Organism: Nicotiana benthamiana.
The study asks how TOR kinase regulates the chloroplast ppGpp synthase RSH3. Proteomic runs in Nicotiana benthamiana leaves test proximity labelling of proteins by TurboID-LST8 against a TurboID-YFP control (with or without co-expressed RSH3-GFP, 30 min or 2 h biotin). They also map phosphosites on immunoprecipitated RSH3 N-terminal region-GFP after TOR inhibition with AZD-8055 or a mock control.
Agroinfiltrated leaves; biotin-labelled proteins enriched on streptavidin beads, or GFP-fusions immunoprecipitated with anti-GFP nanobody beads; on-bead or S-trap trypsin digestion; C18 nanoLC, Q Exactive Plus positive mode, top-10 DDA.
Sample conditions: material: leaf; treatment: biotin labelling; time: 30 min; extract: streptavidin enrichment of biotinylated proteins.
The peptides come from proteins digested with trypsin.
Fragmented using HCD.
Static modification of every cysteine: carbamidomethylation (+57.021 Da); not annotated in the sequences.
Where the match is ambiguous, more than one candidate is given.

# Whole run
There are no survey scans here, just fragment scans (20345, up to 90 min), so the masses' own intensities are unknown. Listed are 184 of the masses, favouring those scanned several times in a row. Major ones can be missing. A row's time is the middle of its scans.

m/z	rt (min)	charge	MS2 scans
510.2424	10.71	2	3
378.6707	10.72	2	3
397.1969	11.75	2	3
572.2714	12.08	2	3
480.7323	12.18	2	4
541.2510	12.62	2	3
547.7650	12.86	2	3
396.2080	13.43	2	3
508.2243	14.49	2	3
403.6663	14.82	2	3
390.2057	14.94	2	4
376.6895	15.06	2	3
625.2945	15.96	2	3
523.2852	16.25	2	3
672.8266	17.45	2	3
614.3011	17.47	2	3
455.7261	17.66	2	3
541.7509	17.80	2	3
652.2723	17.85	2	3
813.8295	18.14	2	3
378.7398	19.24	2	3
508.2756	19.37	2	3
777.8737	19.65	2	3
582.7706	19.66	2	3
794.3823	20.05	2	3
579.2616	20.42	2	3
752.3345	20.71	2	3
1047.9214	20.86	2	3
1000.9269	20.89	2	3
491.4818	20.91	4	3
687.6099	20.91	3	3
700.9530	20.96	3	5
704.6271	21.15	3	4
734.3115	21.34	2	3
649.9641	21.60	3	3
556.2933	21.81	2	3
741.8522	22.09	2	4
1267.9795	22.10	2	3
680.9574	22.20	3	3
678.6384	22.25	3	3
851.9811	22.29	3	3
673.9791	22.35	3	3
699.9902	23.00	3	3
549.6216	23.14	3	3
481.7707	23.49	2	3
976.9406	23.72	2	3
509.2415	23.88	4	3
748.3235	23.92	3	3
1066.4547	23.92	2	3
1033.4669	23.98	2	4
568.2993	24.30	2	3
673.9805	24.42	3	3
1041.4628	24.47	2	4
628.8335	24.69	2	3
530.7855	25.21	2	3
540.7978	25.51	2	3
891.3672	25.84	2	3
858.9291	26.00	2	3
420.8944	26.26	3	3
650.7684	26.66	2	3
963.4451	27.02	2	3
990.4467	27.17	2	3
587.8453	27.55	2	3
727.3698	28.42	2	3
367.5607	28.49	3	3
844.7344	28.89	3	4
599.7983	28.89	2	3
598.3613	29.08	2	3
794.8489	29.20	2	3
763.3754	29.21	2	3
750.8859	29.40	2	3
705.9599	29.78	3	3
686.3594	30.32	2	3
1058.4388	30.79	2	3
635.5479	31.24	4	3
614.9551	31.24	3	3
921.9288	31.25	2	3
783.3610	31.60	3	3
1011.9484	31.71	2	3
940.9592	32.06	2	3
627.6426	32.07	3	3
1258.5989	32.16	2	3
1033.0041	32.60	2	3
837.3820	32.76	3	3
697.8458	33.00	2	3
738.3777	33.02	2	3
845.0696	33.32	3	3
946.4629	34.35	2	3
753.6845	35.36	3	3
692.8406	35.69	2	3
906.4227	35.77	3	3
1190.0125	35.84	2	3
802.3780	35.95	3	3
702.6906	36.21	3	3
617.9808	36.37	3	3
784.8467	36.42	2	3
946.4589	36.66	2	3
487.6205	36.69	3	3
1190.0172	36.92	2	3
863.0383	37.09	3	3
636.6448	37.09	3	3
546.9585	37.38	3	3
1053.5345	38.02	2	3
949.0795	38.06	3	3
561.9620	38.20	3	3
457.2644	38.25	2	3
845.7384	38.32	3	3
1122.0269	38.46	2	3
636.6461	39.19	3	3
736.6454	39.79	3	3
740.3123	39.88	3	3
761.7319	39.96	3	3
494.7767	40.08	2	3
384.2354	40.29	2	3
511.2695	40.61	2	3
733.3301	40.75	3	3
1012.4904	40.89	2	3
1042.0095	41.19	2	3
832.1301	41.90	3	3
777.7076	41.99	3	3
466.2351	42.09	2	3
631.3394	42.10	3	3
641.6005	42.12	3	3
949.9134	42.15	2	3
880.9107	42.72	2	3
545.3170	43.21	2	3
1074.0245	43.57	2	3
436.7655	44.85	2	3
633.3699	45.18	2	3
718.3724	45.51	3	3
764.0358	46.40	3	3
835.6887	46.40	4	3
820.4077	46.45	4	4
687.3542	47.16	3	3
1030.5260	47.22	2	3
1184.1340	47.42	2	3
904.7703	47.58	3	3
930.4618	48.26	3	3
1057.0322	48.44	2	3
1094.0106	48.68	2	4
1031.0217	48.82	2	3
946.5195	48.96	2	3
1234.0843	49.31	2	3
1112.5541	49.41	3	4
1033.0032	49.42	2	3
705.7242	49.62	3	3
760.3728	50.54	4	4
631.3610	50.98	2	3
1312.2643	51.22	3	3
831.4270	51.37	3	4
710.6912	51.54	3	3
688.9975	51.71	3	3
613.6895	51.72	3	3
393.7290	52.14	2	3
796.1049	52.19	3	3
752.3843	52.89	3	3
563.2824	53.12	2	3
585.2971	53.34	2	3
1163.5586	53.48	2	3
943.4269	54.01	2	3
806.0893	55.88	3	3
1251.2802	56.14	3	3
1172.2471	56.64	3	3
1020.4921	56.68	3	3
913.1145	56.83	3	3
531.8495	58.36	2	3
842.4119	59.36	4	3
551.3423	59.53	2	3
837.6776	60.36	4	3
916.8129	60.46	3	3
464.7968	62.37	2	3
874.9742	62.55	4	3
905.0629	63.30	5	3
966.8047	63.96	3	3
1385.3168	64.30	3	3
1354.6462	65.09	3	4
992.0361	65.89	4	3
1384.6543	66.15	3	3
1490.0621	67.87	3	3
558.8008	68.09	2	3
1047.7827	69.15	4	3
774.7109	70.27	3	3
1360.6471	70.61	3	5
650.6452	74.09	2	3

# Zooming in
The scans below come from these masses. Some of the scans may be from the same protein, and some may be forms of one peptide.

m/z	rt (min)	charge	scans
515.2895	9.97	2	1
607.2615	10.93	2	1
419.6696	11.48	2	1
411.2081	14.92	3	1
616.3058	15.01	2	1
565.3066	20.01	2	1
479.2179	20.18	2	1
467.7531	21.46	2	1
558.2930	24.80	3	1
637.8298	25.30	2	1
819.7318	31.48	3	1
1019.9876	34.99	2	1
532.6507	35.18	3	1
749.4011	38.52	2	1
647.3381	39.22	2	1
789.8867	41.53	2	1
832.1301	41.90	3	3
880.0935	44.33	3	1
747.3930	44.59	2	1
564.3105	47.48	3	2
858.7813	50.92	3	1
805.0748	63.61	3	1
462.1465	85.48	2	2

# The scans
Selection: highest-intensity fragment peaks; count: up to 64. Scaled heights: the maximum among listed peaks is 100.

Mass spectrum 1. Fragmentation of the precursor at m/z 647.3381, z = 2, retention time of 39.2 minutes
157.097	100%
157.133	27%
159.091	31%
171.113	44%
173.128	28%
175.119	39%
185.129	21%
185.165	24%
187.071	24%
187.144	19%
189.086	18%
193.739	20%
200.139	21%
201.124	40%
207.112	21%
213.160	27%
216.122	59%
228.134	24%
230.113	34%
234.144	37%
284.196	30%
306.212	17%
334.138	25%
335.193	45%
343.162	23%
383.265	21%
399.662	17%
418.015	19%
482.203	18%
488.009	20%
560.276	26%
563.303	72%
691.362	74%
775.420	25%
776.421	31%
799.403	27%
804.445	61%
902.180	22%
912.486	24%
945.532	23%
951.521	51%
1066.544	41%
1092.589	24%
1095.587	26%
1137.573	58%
Matched peaks:
| m/z | ion |
|---|---|
| 234.14 | y2 |
| 335.19 | y3 |
| 563.30 | y5 |
| 691.36 | y6 |
| 804.45 | y7 |
| 951.52 | y8 |
| 1066.54 | y9 |
| 1137.57 | y10 |
| 157.10 | b2 |
| 228.13 | b3 |
| 343.16 | b4 |
| 200.14 | a3 |
| 171.11 | int. VA |
| 173.13 | int. VT-CO |
| 187.07 | int. AD |
| 189.09 | int. TS |
| 201.12 | int. VT |
| 334.14 | int. ADF |
Interpretation: GVADFLQEVTSK (99%)

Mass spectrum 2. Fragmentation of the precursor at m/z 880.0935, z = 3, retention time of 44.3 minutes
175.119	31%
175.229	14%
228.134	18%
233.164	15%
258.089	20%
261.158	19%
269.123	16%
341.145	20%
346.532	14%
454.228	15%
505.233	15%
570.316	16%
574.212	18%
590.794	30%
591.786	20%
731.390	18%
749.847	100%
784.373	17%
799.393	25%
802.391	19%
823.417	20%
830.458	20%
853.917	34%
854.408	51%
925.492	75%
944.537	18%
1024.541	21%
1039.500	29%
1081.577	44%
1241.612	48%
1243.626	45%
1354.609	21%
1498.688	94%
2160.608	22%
Matched peaks:
| m/z | ion |
|---|---|
| 175.12 | y1 |
| 925.49 | y7 |
| 1024.54 | y8 |
| 1081.58 | y9 |
| 1241.61 | y10 |
| 1498.69 | y12 |
| 749.85 | y12++ |
| 799.39 | y13++ |
| 261.16 | b2 |
| 1039.50 | b9 |
| 233.16 | a2 |
| 228.13 | int. VQ |
| 258.09 | int. PC |
| 574.21 | int. PCCGV |
Interpretation: FITSEYAVQVPCCGVYNVNLFR as its M+2 isotope (90%)

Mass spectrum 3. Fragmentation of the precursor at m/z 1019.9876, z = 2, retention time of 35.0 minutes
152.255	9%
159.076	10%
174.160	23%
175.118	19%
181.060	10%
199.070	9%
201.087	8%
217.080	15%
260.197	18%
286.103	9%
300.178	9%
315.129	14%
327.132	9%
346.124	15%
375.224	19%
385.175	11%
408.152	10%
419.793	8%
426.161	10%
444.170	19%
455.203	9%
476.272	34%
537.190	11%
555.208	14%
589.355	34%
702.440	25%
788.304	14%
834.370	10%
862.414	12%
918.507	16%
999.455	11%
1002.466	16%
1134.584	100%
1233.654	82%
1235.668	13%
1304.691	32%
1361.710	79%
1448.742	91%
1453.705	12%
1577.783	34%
Matched peaks:
| m/z | ion |
|---|---|
| 260.20 | y2 |
| 375.22 | y3 |
| 476.27 | y4 |
| 589.36 | y5 |
| 702.44 | y6 |
| 918.51 | y8 |
| 1134.58 | y10 |
| 1233.65 | y11 |
| 1304.69 | y12 |
| 1361.71 | y13 |
| 1448.74 | y14 |
| 1577.78 | y15 |
| 159.08 | b2 |
| 315.13 | b4-H2O |
| 444.17 | b5-H2O |
| 788.30 | b9-H2O |
| 199.07 | int. SE-H2O |
| 217.08 | int. SE |
| 346.12 | int. SEE |
Interpretation: ASSSEESGAVDTSELLTDLK (99%)

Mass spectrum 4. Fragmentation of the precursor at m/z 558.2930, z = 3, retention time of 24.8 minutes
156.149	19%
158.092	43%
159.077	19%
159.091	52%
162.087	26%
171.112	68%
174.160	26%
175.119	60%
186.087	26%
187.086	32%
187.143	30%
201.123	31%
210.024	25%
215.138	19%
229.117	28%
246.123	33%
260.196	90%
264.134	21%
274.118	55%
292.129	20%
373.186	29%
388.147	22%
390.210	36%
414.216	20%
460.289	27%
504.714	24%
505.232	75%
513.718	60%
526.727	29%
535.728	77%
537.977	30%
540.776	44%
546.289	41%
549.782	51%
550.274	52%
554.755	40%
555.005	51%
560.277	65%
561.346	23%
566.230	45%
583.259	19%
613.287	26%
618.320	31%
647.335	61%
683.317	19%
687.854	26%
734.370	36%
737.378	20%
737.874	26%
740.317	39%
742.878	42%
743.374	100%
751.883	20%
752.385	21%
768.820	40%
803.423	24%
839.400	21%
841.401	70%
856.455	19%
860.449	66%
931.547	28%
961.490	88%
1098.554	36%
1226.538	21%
Matched peaks:
| m/z | ion |
|---|---|
| 260.20 | y2 |
| 546.29 | y5 |
| 647.34 | y6 |
| 803.42 | y8 |
| 860.45 | y9 |
| 961.49 | y10 |
| 1098.55 | y11 |
| 549.78 | y11++ |
| 687.85 | y13++ |
| 751.88 | y14++ |
| 171.11 | b2 |
| 540.78 | y11-H2O++ |
| 742.88 | y14-H2O++ |
| 743.37 | y14-NH3++ |
| 388.15 | int. TGND |
| 414.22 | int. YLH |
| 752.39 | y14++ M+1 |
Interpretation: GIQYLHTGGVTGNDIK (99%)

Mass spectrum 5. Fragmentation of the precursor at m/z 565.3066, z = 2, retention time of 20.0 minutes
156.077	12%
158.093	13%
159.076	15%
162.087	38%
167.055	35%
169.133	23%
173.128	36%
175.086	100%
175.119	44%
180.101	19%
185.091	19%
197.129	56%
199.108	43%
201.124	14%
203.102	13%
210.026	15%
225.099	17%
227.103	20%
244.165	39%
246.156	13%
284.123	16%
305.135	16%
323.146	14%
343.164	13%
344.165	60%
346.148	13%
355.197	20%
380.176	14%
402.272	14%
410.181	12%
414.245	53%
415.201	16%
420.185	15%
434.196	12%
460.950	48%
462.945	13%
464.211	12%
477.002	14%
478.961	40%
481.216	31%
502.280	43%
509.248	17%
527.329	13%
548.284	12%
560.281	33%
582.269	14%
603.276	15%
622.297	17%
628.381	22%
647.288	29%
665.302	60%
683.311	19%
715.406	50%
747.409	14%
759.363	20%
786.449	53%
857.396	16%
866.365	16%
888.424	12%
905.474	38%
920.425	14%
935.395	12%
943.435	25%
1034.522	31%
Matched peaks:
| m/z | ion |
|---|---|
| 175.12 | y1 |
| 246.16 | y2 |
| 414.25 | y4 |
| 527.33 | y5 |
| 628.38 | y6 |
| 715.41 | y7 |
| 786.45 | y8 |
| 197.13 | b2 |
| 344.17 | b3 |
| 415.20 | b4 |
| 603.28 | b6 |
| 158.09 | y1-NH3 |
| 169.13 | a2 |
Interpretation: (+26.02)-LGM(+15.99)ASTIPAAR (90%)

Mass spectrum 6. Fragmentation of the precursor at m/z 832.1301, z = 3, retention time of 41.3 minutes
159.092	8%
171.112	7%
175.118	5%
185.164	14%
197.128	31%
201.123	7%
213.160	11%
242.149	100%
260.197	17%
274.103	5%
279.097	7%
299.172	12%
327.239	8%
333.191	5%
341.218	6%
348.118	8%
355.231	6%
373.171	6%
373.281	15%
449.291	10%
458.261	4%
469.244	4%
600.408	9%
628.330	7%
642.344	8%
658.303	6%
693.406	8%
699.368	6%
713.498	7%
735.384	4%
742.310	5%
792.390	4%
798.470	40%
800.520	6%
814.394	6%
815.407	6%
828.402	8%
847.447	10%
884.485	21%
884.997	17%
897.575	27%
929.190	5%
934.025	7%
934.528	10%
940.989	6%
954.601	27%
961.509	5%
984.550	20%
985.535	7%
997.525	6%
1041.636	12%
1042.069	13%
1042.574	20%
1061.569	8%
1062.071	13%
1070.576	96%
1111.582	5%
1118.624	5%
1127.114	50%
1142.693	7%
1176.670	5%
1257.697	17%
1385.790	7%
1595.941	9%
Matched peaks:
| m/z | ion |
|---|---|
| 260.20 | y2 |
| 373.28 | y3 |
| 600.41 | y5 |
| 713.50 | y6 |
| 800.52 | y7 |
| 897.58 | y8 |
| 449.29 | y8++ |
| 954.60 | y9 |
| 1041.64 | y10 |
| 1142.69 | y11 |
| 1257.70 | y12 |
| 1385.79 | y13 |
| 693.41 | y13++ |
| 1595.94 | y15 |
| 798.47 | y15++ |
| 884.49 | y17++ |
| 934.03 | y18++ |
| 984.55 | y19++ |
| 1042.07 | y20++ |
| 1070.58 | y21++ |
| 1127.11 | y22++ |
| 1176.67 | y23++ |
| 242.15 | b3 |
| 355.23 | b4 |
| 628.33 | b7 |
| 1061.57 | b22++ |
| 1062.07 | y21-NH3++ |
| 1118.62 | y22-NH3++ |
| 327.24 | a4 |
| 171.11 | int. AV |
| 185.16 | int. VI-CO |
| 201.12 | int. TV |
| 213.16 | int. VI |
| 274.10 | int. GDT |
| 341.22 | int. LNI |
| 373.17 | int. GDTV |
| 458.26 | int. LKDT |
| 642.34 | int. PLKDTS |
| 934.53 | y18++ M+1 |
| 1042.57 | y20++ M+1 |
Interpretation: AAVIGDTVGDPLKDTSGPSLNILIK (99%)

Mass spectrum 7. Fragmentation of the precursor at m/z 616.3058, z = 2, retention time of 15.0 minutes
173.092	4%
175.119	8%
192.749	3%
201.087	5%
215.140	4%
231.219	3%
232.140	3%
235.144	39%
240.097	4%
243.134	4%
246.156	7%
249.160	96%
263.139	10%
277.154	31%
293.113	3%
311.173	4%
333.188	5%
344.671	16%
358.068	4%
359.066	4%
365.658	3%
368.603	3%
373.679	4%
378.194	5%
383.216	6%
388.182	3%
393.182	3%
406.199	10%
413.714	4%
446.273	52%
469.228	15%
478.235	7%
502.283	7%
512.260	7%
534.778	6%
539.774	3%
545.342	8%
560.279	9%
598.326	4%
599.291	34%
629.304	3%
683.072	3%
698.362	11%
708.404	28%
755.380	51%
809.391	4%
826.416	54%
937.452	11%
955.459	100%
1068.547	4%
Matched peaks:
| m/z | ion |
|---|---|
| 175.12 | y1 |
| 246.16 | y2 |
| 383.22 | y3 |
| 512.26 | y4 |
| 599.29 | y5 |
| 698.36 | y6 |
| 755.38 | y7 |
| 378.19 | y7++ |
| 826.42 | y8 |
| 413.71 | y8++ |
| 955.46 | y9 |
| 478.24 | y9++ |
| 1068.55 | y10 |
| 534.78 | y10++ |
| 277.15 | b2 |
| 406.20 | b3 |
| 809.39 | y8-NH3 |
| 937.45 | y9-H2O |
| 469.23 | y9-H2O++ |
| 388.18 | b3-H2O |
| 249.16 | a2 |
| 173.09 | int. EA-CO |
| 201.09 | int. EA |
| 215.14 | int. IE-CO |
| 243.13 | int. IE |
Interpretation: YIEAGVSEHAR (99%)

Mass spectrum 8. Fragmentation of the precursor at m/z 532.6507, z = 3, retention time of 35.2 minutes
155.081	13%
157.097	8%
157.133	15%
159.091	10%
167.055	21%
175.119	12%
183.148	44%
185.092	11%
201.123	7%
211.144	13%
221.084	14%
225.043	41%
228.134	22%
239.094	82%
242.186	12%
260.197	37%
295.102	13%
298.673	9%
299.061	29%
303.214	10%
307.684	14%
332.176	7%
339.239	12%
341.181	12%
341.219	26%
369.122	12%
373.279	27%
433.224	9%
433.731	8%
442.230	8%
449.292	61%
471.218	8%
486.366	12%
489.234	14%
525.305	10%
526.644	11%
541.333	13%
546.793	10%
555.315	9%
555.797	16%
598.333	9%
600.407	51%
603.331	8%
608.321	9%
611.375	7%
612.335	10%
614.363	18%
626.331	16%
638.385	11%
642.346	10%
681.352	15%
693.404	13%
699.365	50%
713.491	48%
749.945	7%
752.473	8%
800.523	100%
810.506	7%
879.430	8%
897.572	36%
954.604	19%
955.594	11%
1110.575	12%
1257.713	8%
Relative to scan 6, the neutral mass is about 898.44 Da lighter. Shared peaks include scan 6's y5, y6, y7, y8, y8++, y9, y12 and y13++. Moved by the same mass, divided by the ion's charge: that scan's b22++ to 612.34 (b12++ here).
Matched peaks:
| m/z | ion |
|---|---|
| 260.20 | y2 |
| 373.28 | y3 |
| 486.37 | y4 |
| 600.41 | y5 |
| 713.49 | y6 |
| 800.52 | y7 |
| 897.57 | y8 |
| 449.29 | y8++ |
| 954.60 | y9 |
| 1257.71 | y12 |
| 693.40 | y13++ |
| 749.95 | y14++ |
| 211.14 | b2 |
| 339.24 | b3 |
| 555.32 | b5 |
| 642.35 | b6 |
| 699.37 | b7 |
| 442.23 | b9++ |
| 1110.58 | b11 |
| 555.80 | b11++ |
| 612.34 | b12++ |
| 242.19 | y2-H2O |
| 681.35 | b7-H2O |
| 341.18 | b7-H2O++ |
| 433.22 | b9-H2O++ |
| 546.79 | b11-H2O++ |
| 603.33 | b12-H2O++ |
| 183.15 | a2 |
| 526.64 | precursor-H2O+++ |
| 155.08 | int. GP |
| 157.10 | int. PS-CO |
| 185.09 | int. PS |
| 201.12 | int. SL |
| 228.13 | int. LN |
| 341.22 | int. LNI |
| 525.31 | int. PSLNI |
| 638.39 | int. PSLNIL |
Interpretation: PLKDTSGPSLNILIK (99%)

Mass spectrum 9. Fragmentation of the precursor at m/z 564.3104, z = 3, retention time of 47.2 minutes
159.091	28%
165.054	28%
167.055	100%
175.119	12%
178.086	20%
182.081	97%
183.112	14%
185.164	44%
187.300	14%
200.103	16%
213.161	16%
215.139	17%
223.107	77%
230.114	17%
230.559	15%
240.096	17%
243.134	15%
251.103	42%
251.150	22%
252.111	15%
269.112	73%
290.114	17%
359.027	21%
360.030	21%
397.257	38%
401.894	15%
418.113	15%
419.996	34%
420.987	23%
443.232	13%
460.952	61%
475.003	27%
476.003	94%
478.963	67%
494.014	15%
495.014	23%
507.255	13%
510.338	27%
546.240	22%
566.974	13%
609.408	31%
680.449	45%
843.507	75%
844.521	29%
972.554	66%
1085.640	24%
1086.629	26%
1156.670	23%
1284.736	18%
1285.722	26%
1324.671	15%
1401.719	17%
Matched peaks:
| m/z | ion |
|---|---|
| 397.26 | y3 |
| 510.34 | y4 |
| 609.41 | y5 |
| 680.45 | y6 |
| 843.51 | y7 |
| 972.55 | y8 |
| 1085.64 | y9 |
| 1156.67 | y10 |
| 1284.74 | y12 |
| 251.10 | b2 |
| 290.11 | b3-H2O |
| 223.11 | a2 |
| 200.10 | int. GAA |
Interpretation: YSGVGAAIEYAVLHLK (99%)

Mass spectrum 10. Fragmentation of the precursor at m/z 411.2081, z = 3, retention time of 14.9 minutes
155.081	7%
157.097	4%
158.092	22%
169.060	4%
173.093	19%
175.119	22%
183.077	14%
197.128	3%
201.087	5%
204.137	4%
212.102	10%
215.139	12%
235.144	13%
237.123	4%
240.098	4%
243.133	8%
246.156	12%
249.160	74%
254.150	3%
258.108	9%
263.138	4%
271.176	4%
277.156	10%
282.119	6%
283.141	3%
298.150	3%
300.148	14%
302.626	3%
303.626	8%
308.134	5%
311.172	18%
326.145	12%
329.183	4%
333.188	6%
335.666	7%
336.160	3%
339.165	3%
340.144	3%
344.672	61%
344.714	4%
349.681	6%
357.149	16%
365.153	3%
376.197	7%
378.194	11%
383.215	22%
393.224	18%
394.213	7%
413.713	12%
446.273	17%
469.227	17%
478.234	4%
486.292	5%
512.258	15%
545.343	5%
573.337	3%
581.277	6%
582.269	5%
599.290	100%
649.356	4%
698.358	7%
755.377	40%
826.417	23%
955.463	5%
Same neutral mass as scan 7, at another charge and at about the same time. Shared peaks include that scan's y5, y6, y7, y7++, y8, y8++, y9 and y9++.
Matched peaks:
| m/z | ion |
|---|---|
| 175.12 | y1 |
| 246.16 | y2 |
| 383.22 | y3 |
| 512.26 | y4 |
| 599.29 | y5 |
| 300.15 | y5++ |
| 698.36 | y6 |
| 349.68 | y6++ |
| 755.38 | y7 |
| 378.19 | y7++ |
| 826.42 | y8 |
| 413.71 | y8++ |
| 955.46 | y9 |
| 478.23 | y9++ |
| 277.16 | b2 |
| 158.09 | y1-NH3 |
| 581.28 | y5-H2O |
| 582.27 | y5-NH3 |
| 469.23 | y9-H2O++ |
| 249.16 | a2 |
| 157.10 | int. GV |
| 173.09 | int. EA-CO |
| 183.08 | int. EA-H2O |
| 201.09 | int. EA |
| 215.14 | int. IE-CO |
| 240.10 | int. EAG-H2O |
| 243.13 | int. IE |
| 258.11 | int. EAG |
Interpretation: YIEAGVSEHAR (99%)

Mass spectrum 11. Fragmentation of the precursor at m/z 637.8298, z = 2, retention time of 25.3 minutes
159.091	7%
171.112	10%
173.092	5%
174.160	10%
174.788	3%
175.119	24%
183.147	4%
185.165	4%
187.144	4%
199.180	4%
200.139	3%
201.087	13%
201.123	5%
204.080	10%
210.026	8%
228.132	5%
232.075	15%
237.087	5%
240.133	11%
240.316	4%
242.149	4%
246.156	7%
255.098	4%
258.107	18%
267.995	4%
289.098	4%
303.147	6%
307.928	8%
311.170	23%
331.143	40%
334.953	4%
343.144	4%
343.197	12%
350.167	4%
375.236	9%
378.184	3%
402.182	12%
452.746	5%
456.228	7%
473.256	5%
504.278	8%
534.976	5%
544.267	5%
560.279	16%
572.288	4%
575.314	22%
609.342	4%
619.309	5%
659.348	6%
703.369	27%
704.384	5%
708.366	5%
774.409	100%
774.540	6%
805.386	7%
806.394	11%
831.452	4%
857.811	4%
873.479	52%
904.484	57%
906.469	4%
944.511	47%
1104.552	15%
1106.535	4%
Matched peaks:
| m/z | ion |
|---|---|
| 175.12 | y1 |
| 375.24 | y3 |
| 504.28 | y4 |
| 575.31 | y5 |
| 703.37 | y6 |
| 774.41 | y7 |
| 873.48 | y8 |
| 944.51 | y9 |
| 1104.55 | y10 |
| 171.11 | b2 |
| 331.14 | b3 |
| 402.18 | b4 |
| 572.29 | b6 |
| 544.27 | y10-NH3++ |
| 303.15 | a3 |
| 173.09 | int. AE-CO |
| 201.09 | int. AE |
| 201.12 | int. SL |
| 204.08 | int. CA-CO |
| 232.08 | int. CA |
| 242.15 | int. AVA |
Interpretation: GLCAVAQAESLR (99%)

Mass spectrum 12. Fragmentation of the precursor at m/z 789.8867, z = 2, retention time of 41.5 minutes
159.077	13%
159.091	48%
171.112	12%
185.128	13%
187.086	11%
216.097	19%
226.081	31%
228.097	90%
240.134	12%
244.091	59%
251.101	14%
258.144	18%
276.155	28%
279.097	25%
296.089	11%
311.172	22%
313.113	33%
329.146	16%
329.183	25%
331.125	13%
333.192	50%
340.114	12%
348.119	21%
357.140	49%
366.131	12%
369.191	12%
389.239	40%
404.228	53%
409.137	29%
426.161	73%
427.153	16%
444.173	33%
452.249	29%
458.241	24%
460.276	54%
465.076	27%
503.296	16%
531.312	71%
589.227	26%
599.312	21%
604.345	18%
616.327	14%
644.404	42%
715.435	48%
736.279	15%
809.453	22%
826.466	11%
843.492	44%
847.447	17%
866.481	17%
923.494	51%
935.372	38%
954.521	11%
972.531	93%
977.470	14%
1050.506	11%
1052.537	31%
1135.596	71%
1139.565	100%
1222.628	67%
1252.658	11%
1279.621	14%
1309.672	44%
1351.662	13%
Matched peaks:
| m/z | ion |
|---|---|
| 276.16 | y2 |
| 389.24 | y3 |
| 460.28 | y4 |
| 531.31 | y5 |
| 715.44 | y7 |
| 843.49 | y8 |
| 972.53 | y9 |
| 1135.60 | y10 |
| 1222.63 | y11 |
| 1351.66 | y12 |
| 228.10 | b2 |
| 357.14 | b3 |
| 444.17 | b4 |
| 736.28 | b6 |
| 935.37 | b8 |
| 258.14 | y2-H2O |
| 826.47 | y8-NH3 |
| 954.52 | y9-H2O |
| 340.11 | b3-NH3 |
| 426.16 | b4-H2O |
| 589.23 | b5-H2O |
| 329.15 | a3 |
| 185.13 | int. AI |
| 216.10 | int. NE-CO |
| 226.08 | int. NE-H2O |
| 244.09 | int. NE |
| 251.10 | int. SY |
| 313.11 | int. NES-H2O |
| 331.13 | int. NES |
Interpretation: (+42.01)-ANESYEQAIAALEK (99%)

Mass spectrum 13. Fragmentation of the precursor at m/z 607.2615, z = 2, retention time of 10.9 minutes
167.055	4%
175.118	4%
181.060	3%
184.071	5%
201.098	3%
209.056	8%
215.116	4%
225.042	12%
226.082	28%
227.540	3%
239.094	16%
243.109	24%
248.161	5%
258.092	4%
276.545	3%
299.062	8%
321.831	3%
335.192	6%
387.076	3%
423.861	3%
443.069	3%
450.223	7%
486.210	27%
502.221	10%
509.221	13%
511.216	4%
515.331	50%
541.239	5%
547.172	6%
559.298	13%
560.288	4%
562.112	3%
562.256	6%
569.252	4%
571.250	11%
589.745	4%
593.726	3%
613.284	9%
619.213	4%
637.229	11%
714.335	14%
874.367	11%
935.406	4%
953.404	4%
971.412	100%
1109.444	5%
Matched peaks:
| m/z | ion |
|---|---|
| 248.16 | y2 |
| 335.19 | y3 |
| 450.22 | y4 |
| 613.28 | y5 |
| 714.34 | y6 |
| 874.37 | y7 |
| 971.41 | y8 |
| 486.21 | y8++ |
| 243.11 | b2 |
| 953.40 | y8-H2O |
| 541.24 | y9-H2O++ |
| 226.08 | b2-NH3 |
| 215.12 | a2 |
| 258.09 | int. PC |
| 637.23 | int. PCTYD |
Interpretation: NQPCTYDSTK (99%)

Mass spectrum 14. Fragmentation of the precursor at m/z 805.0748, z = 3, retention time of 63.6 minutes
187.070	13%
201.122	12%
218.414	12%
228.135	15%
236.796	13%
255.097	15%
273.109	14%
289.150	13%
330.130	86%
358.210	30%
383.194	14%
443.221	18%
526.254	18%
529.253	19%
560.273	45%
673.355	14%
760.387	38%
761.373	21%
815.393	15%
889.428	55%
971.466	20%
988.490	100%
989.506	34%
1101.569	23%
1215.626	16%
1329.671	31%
Matched peaks: none
Interpretation: no peptide assigned

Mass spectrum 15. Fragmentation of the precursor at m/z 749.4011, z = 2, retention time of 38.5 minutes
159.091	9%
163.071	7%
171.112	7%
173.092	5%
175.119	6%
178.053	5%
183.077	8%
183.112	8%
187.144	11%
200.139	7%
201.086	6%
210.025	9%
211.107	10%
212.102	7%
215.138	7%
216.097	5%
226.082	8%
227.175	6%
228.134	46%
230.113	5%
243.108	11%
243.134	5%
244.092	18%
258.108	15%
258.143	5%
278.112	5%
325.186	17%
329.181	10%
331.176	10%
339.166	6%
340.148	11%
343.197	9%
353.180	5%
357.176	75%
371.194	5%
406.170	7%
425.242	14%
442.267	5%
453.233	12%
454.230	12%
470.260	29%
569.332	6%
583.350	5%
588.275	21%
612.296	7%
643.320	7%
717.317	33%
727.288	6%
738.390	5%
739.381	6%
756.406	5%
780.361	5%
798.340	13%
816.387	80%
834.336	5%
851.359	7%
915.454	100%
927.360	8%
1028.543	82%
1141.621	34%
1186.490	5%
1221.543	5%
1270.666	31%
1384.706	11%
Matched peaks:
| m/z | ion |
|---|---|
| 175.12 | y1 |
| 588.28 | y4 |
| 717.32 | y5 |
| 816.39 | y6 |
| 915.45 | y7 |
| 1028.54 | y8 |
| 1141.62 | y9 |
| 1270.67 | y10 |
| 1384.71 | y11 |
| 228.13 | b2 |
| 357.18 | b3 |
| 470.26 | b4 |
| 211.11 | b2-NH3 |
| 339.17 | b3-H2O |
| 340.15 | b3-NH3 |
| 453.23 | b4-NH3 |
| 200.14 | a2 |
| 329.18 | a3 |
| 442.27 | a4 |
| 215.14 | int. EL-CO |
| 216.10 | int. NE-CO |
| 226.08 | int. NE-H2O |
| 227.18 | int. LL |
| 243.13 | int. EL |
| 244.09 | int. NE |
Interpretation: INELLVVEYYSR (99%)

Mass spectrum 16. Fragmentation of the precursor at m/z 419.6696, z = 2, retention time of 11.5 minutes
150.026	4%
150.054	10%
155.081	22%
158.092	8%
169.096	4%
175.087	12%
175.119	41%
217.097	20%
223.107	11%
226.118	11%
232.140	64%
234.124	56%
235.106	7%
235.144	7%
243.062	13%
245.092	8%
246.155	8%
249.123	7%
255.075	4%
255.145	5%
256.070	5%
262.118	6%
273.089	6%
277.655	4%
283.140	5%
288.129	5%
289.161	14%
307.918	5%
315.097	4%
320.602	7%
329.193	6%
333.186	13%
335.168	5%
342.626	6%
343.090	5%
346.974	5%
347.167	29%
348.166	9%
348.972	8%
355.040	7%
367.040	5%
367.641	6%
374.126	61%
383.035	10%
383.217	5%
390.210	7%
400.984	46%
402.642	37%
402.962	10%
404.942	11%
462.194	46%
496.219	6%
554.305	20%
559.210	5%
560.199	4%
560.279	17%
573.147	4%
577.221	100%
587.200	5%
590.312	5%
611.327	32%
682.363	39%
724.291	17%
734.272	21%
Matched peaks:
| m/z | ion |
|---|---|
| 175.12 | y1 |
| 232.14 | y2 |
| 347.17 | y3 |
| 462.19 | y4 |
| 577.22 | y5 |
| 724.29 | y6 |
| 262.12 | b2 |
| 158.09 | y1-NH3 |
| 559.21 | y5-H2O |
| 560.20 | y5-NH3 |
| 245.09 | b2-NH3 |
| 234.12 | a2 |
Interpretation: NFDDDGR (99%)

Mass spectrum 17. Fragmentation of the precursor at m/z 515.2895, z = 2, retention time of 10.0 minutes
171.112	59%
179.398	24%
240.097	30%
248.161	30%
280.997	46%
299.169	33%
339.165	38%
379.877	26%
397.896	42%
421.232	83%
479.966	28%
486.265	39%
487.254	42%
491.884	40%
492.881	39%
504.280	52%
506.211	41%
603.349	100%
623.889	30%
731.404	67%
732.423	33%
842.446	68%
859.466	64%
Matched peaks:
| m/z | ion |
|---|---|
| 248.16 | y2 |
| 504.28 | y4 |
| 603.35 | y5 |
| 731.40 | y6 |
| 859.47 | y7 |
| 171.11 | b2 |
| 299.17 | b3 |
| 486.27 | y4-H2O |
| 487.25 | y4-NH3 |
| 842.45 | y7-NH3 |
| 421.23 | y7-H2O++ |
Interpretation: AVQQVQQTK (99%)

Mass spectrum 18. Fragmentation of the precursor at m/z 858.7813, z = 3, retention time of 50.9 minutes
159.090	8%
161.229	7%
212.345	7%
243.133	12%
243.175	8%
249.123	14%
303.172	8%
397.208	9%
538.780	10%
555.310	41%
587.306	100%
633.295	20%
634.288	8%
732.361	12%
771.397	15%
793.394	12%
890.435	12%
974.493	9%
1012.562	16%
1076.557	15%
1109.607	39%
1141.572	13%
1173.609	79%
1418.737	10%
Matched peaks:
| m/z | ion |
|---|---|
| 793.39 | y7 |
| 397.21 | y7++ |
| 1076.56 | y10 |
| 538.78 | y10++ |
| 1173.61 | y11 |
| 587.31 | y11++ |
| 771.40 | b7 |
| 1141.57 | b10 |
| 1012.56 | y10-CH4SO |
| 1109.61 | y11-CH4SO |
| 555.31 | y11-CH4SO++ |
| 243.13 | int. LE |
Interpretation: LTDNDLVLEQFLPPVSPM(+15.99)VAGFR (60%)

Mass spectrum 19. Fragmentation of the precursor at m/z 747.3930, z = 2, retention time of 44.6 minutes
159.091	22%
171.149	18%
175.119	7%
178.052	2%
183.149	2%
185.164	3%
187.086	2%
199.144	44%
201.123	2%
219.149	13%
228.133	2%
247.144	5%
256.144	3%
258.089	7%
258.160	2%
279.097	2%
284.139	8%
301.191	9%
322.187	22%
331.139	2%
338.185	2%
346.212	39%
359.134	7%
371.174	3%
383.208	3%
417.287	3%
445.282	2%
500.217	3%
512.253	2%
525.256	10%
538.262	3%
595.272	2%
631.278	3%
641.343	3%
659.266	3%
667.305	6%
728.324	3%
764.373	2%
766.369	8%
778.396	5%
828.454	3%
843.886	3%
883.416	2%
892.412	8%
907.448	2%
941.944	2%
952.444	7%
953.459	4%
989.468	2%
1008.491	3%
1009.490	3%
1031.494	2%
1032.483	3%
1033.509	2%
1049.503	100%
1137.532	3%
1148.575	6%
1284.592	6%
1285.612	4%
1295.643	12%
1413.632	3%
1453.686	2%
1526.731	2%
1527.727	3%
Matched peaks:
| m/z | ion |
|---|---|
| 175.12 | y1 |
| 322.19 | y2 |
| 538.26 | y4 |
| 667.31 | y5 |
| 766.37 | y6 |
| 952.44 | y7 |
| 1049.50 | y8 |
| 525.26 | y8++ |
| 1148.58 | y9 |
| 1295.64 | y10 |
| 199.14 | b2 |
| 346.21 | b3 |
| 445.28 | b4 |
| 1031.49 | y8-H2O |
| 1032.48 | y8-NH3 |
| 171.15 | a2 |
| 417.29 | a4 |
| 219.15 | int. VF-CO |
| 247.14 | int. VF |
| 256.14 | int. PW-CO |
| 284.14 | int. PW |
| 383.21 | int. VPW |
| 512.25 | int. PWVE |
| 728.32 | int. PWVETD |
| 159.09 | imm. W |
Interpretation: VVFVPWVETDFR (99%)

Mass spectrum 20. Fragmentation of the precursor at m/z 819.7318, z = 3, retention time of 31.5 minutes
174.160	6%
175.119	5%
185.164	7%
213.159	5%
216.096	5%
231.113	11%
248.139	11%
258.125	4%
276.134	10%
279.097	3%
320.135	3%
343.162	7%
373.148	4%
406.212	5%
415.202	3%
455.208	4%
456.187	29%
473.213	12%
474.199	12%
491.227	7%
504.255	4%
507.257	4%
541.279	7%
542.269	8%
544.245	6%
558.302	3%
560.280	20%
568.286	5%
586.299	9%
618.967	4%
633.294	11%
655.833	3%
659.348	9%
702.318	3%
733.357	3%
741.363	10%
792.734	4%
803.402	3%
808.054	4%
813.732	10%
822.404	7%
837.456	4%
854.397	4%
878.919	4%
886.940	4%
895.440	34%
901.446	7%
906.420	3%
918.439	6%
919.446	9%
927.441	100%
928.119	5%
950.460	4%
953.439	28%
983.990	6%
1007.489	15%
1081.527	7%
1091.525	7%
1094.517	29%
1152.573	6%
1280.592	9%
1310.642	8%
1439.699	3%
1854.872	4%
Matched peaks:
| m/z | ion |
|---|---|
| 406.21 | y3 |
| 507.26 | y4 |
| 741.36 | y6 |
| 953.44 | y8 |
| 1081.53 | y9 |
| 541.28 | y9++ |
| 1152.57 | y10 |
| 1310.64 | y12 |
| 655.83 | y12++ |
| 1439.70 | y13 |
| 878.92 | y16++ |
| 927.44 | y17++ |
| 983.99 | y18++ |
| 1091.53 | y20++ |
| 276.13 | b2 |
| 491.23 | b4 |
| 560.28 | y5-H2O |
| 568.29 | y10-NH3++ |
| 895.44 | y17-CH4SO++ |
| 918.44 | y17-H2O++ |
| 258.13 | b2-H2O |
| 373.15 | b3-NH3 |
| 473.21 | b4-H2O |
| 474.20 | b4-NH3 |
| 586.30 | b5-H2O |
| 248.14 | a2 |
| 813.73 | precursor-H2O+++ |
| 216.10 | int. NT |
| 279.10 | int. DY |
| 415.20 | int. PGLM(+15.99) |
| 544.25 | int. PGLM(+15.99)E |
Interpretation: QFNTIPGLM(+15.99)EGTAKPDYATCVK (99%)

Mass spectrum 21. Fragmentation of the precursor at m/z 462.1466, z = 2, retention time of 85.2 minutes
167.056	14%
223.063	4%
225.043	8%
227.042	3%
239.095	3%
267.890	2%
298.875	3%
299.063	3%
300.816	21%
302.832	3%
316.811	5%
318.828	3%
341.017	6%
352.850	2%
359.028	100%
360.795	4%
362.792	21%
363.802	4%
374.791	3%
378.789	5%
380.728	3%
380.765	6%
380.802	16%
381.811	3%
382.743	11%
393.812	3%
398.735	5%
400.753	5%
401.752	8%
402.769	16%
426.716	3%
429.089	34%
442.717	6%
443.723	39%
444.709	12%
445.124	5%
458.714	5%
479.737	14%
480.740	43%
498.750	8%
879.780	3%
Matched peaks: none
Interpretation: none found

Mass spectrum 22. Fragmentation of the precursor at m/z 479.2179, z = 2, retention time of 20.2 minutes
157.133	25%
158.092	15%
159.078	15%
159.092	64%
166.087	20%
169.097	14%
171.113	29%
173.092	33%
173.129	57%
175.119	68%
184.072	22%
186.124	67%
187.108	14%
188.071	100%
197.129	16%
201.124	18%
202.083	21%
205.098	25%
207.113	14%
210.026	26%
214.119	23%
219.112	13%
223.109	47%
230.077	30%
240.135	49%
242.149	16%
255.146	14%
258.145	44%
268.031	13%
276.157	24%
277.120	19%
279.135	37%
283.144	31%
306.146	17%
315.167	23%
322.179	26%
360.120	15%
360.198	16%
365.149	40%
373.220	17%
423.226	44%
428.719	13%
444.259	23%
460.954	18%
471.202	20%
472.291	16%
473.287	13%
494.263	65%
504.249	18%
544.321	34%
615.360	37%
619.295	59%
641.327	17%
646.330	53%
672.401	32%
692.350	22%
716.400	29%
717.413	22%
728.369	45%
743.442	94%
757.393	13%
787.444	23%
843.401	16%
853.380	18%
Matched peaks:
| m/z | ion |
|---|---|
| 276.16 | y2 |
| 423.23 | y3 |
| 494.26 | y4 |
| 641.33 | y5 |
| 728.37 | y6 |
| 843.40 | y7 |
| 230.08 | b2 |
| 258.15 | y2-H2O |
| 202.08 | a2 |
Interpretation: NDSFAFEK (99%)

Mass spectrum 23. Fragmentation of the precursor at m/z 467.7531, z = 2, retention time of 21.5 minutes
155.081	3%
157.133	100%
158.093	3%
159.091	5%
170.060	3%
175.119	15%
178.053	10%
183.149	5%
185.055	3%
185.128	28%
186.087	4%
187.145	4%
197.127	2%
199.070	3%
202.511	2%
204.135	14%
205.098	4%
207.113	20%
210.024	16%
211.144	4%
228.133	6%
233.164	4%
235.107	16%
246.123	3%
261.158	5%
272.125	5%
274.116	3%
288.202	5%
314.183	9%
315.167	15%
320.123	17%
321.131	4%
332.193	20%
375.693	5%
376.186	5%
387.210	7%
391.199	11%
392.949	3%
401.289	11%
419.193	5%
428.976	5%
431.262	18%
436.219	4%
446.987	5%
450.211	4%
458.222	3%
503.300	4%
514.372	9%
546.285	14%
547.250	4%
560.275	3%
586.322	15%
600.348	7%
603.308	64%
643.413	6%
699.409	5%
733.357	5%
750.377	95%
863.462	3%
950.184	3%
Matched peaks:
| m/z | ion |
|---|---|
| 204.14 | y2 |
| 431.26 | y4 |
| 546.29 | y5 |
| 750.38 | y7 |
| 375.69 | y7++ |
| 863.46 | y8 |
| 185.13 | b2 |
| 332.19 | b3 |
| 603.31 | b6 |
| 315.17 | y3-NH3 |
| 733.36 | y7-NH3 |
| 314.18 | b3-H2O |
| 157.13 | a2 |
| 158.09 | int. QG-CO |
| 186.09 | int. QG |
| 205.10 | int. FG |
| 228.13 | int. VQ |
| 233.16 | int. LF-CO |
| 261.16 | int. LF |
| 272.13 | int. GDV |
| 320.12 | int. FGD |
| 419.19 | int. FGDV |
Interpretation: ALFGDVQGK (99%)

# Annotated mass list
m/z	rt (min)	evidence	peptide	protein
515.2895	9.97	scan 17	AVQQVQQTK	protein-serine/threonine phosphatase (A0A1U7WM25)
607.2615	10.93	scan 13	NQPCTYDSTK	a variant or close relative of NbPPA1.1
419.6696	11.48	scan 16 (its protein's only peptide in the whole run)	NFDDDGR	Amino acid permease 6-like (A0A1U7Y2W1) (rests on one peptide)
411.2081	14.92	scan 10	YIEAGVSEHAR	NbPPA1.1
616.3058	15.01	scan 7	YIEAGVSEHAR	NbPPA1.1
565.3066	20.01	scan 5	(+26.02)-LGM(+15.99)ASTIPAAR	rps4
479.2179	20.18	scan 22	NDSFAFEK	non-specific serine/threonine protein kinase (A0A1U7YIH3)
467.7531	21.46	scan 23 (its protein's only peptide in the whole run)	ALFGDVQGK	Golgi SNAP receptor complex member 1 (A0A1U7Y2S5) (rests on one peptide)
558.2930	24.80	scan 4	GIQYLHTGGVTGNDIK	non-specific serine/threonine protein kinase (A0A1U7YIH3)
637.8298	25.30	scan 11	GLCAVAQAESLR	40S ribosomal protein S3-1 (A0A1U7XCY5)
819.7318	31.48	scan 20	QFNTIPGLM(+15.99)EGTAKPDYATCVK	NbPPA1.1
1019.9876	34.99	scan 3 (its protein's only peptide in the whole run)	ASSSEESGAVDTSELLTDLK	Protein CURVATURE THYLAKOID 1A, chloroplastic (A0A1U7VXT6) (rests on one peptide)
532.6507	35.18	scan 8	PLKDTSGPSLNILIK	NbPPA1.1
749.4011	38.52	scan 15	INELLVVEYYSR	rps4
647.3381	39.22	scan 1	GVADFLQEVTSK	PDR1 (or a close relative)
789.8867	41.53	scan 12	(+42.01)-ANESYEQAIAALEK	a variant or close relative of Carbonic anhydrase, chloroplastic (P27141)
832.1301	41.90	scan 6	AAVIGDTVGDPLKDTSGPSLNILIK	NbPPA1.1
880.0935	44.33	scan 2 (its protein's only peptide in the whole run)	FITSEYAVQVPCCGVYNVNLFR as its M+2 isotope	Amino acid permease 6-like (A0A1U7Y2W1) (rests on one peptide)
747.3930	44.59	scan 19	VVFVPWVETDFR	petC1 (or a close relative)
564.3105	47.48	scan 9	YSGVGAAIEYAVLHLK	Carbonic anhydrase, chloroplastic (P27141)
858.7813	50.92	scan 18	LTDNDLVLEQFLPPVSPM(+15.99)VAGFR (uncertain)	Probable phosphoinositide phosphatase SAC9 (A0A1U7YD01), if the peptide is right
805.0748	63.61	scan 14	unknown	-
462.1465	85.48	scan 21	unknown	-

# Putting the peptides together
- Scans 2 and 16: 2 peptides of Amino acid permease 6-like (LOC104240438, A0A1U7Y2W1, Nicotiana sylvestris). These scans cover residues 24-30 and 363-384 of its 481 residues.
- Scans 4 and 22: 2 peptides of non-specific serine/threonine protein kinase (LOC104244823, A0A1U7YIH3, Nicotiana sylvestris). These scans cover residues 396-403 and 562-577 of its 743 residues.
- Scans 5 and 15: 2 peptides of Small ribosomal subunit protein uS4c (rps4, Q3C1H5, Nicotiana sylvestris). These scans cover residues 98-108 and 188-199 of its 201 residues.
- Scans 6, 7, 8, 10, 13 and 20: 5 peptides of H(+)-exporting diphosphatase (NbPPA1.1, A0A238MN04, Nicotiana benthamiana) or of its close relatives.
- Scans 9 and 12: 2 peptides of Carbonic anhydrase, chloroplastic (P27141, Nicotiana tabacum) or of its close relatives.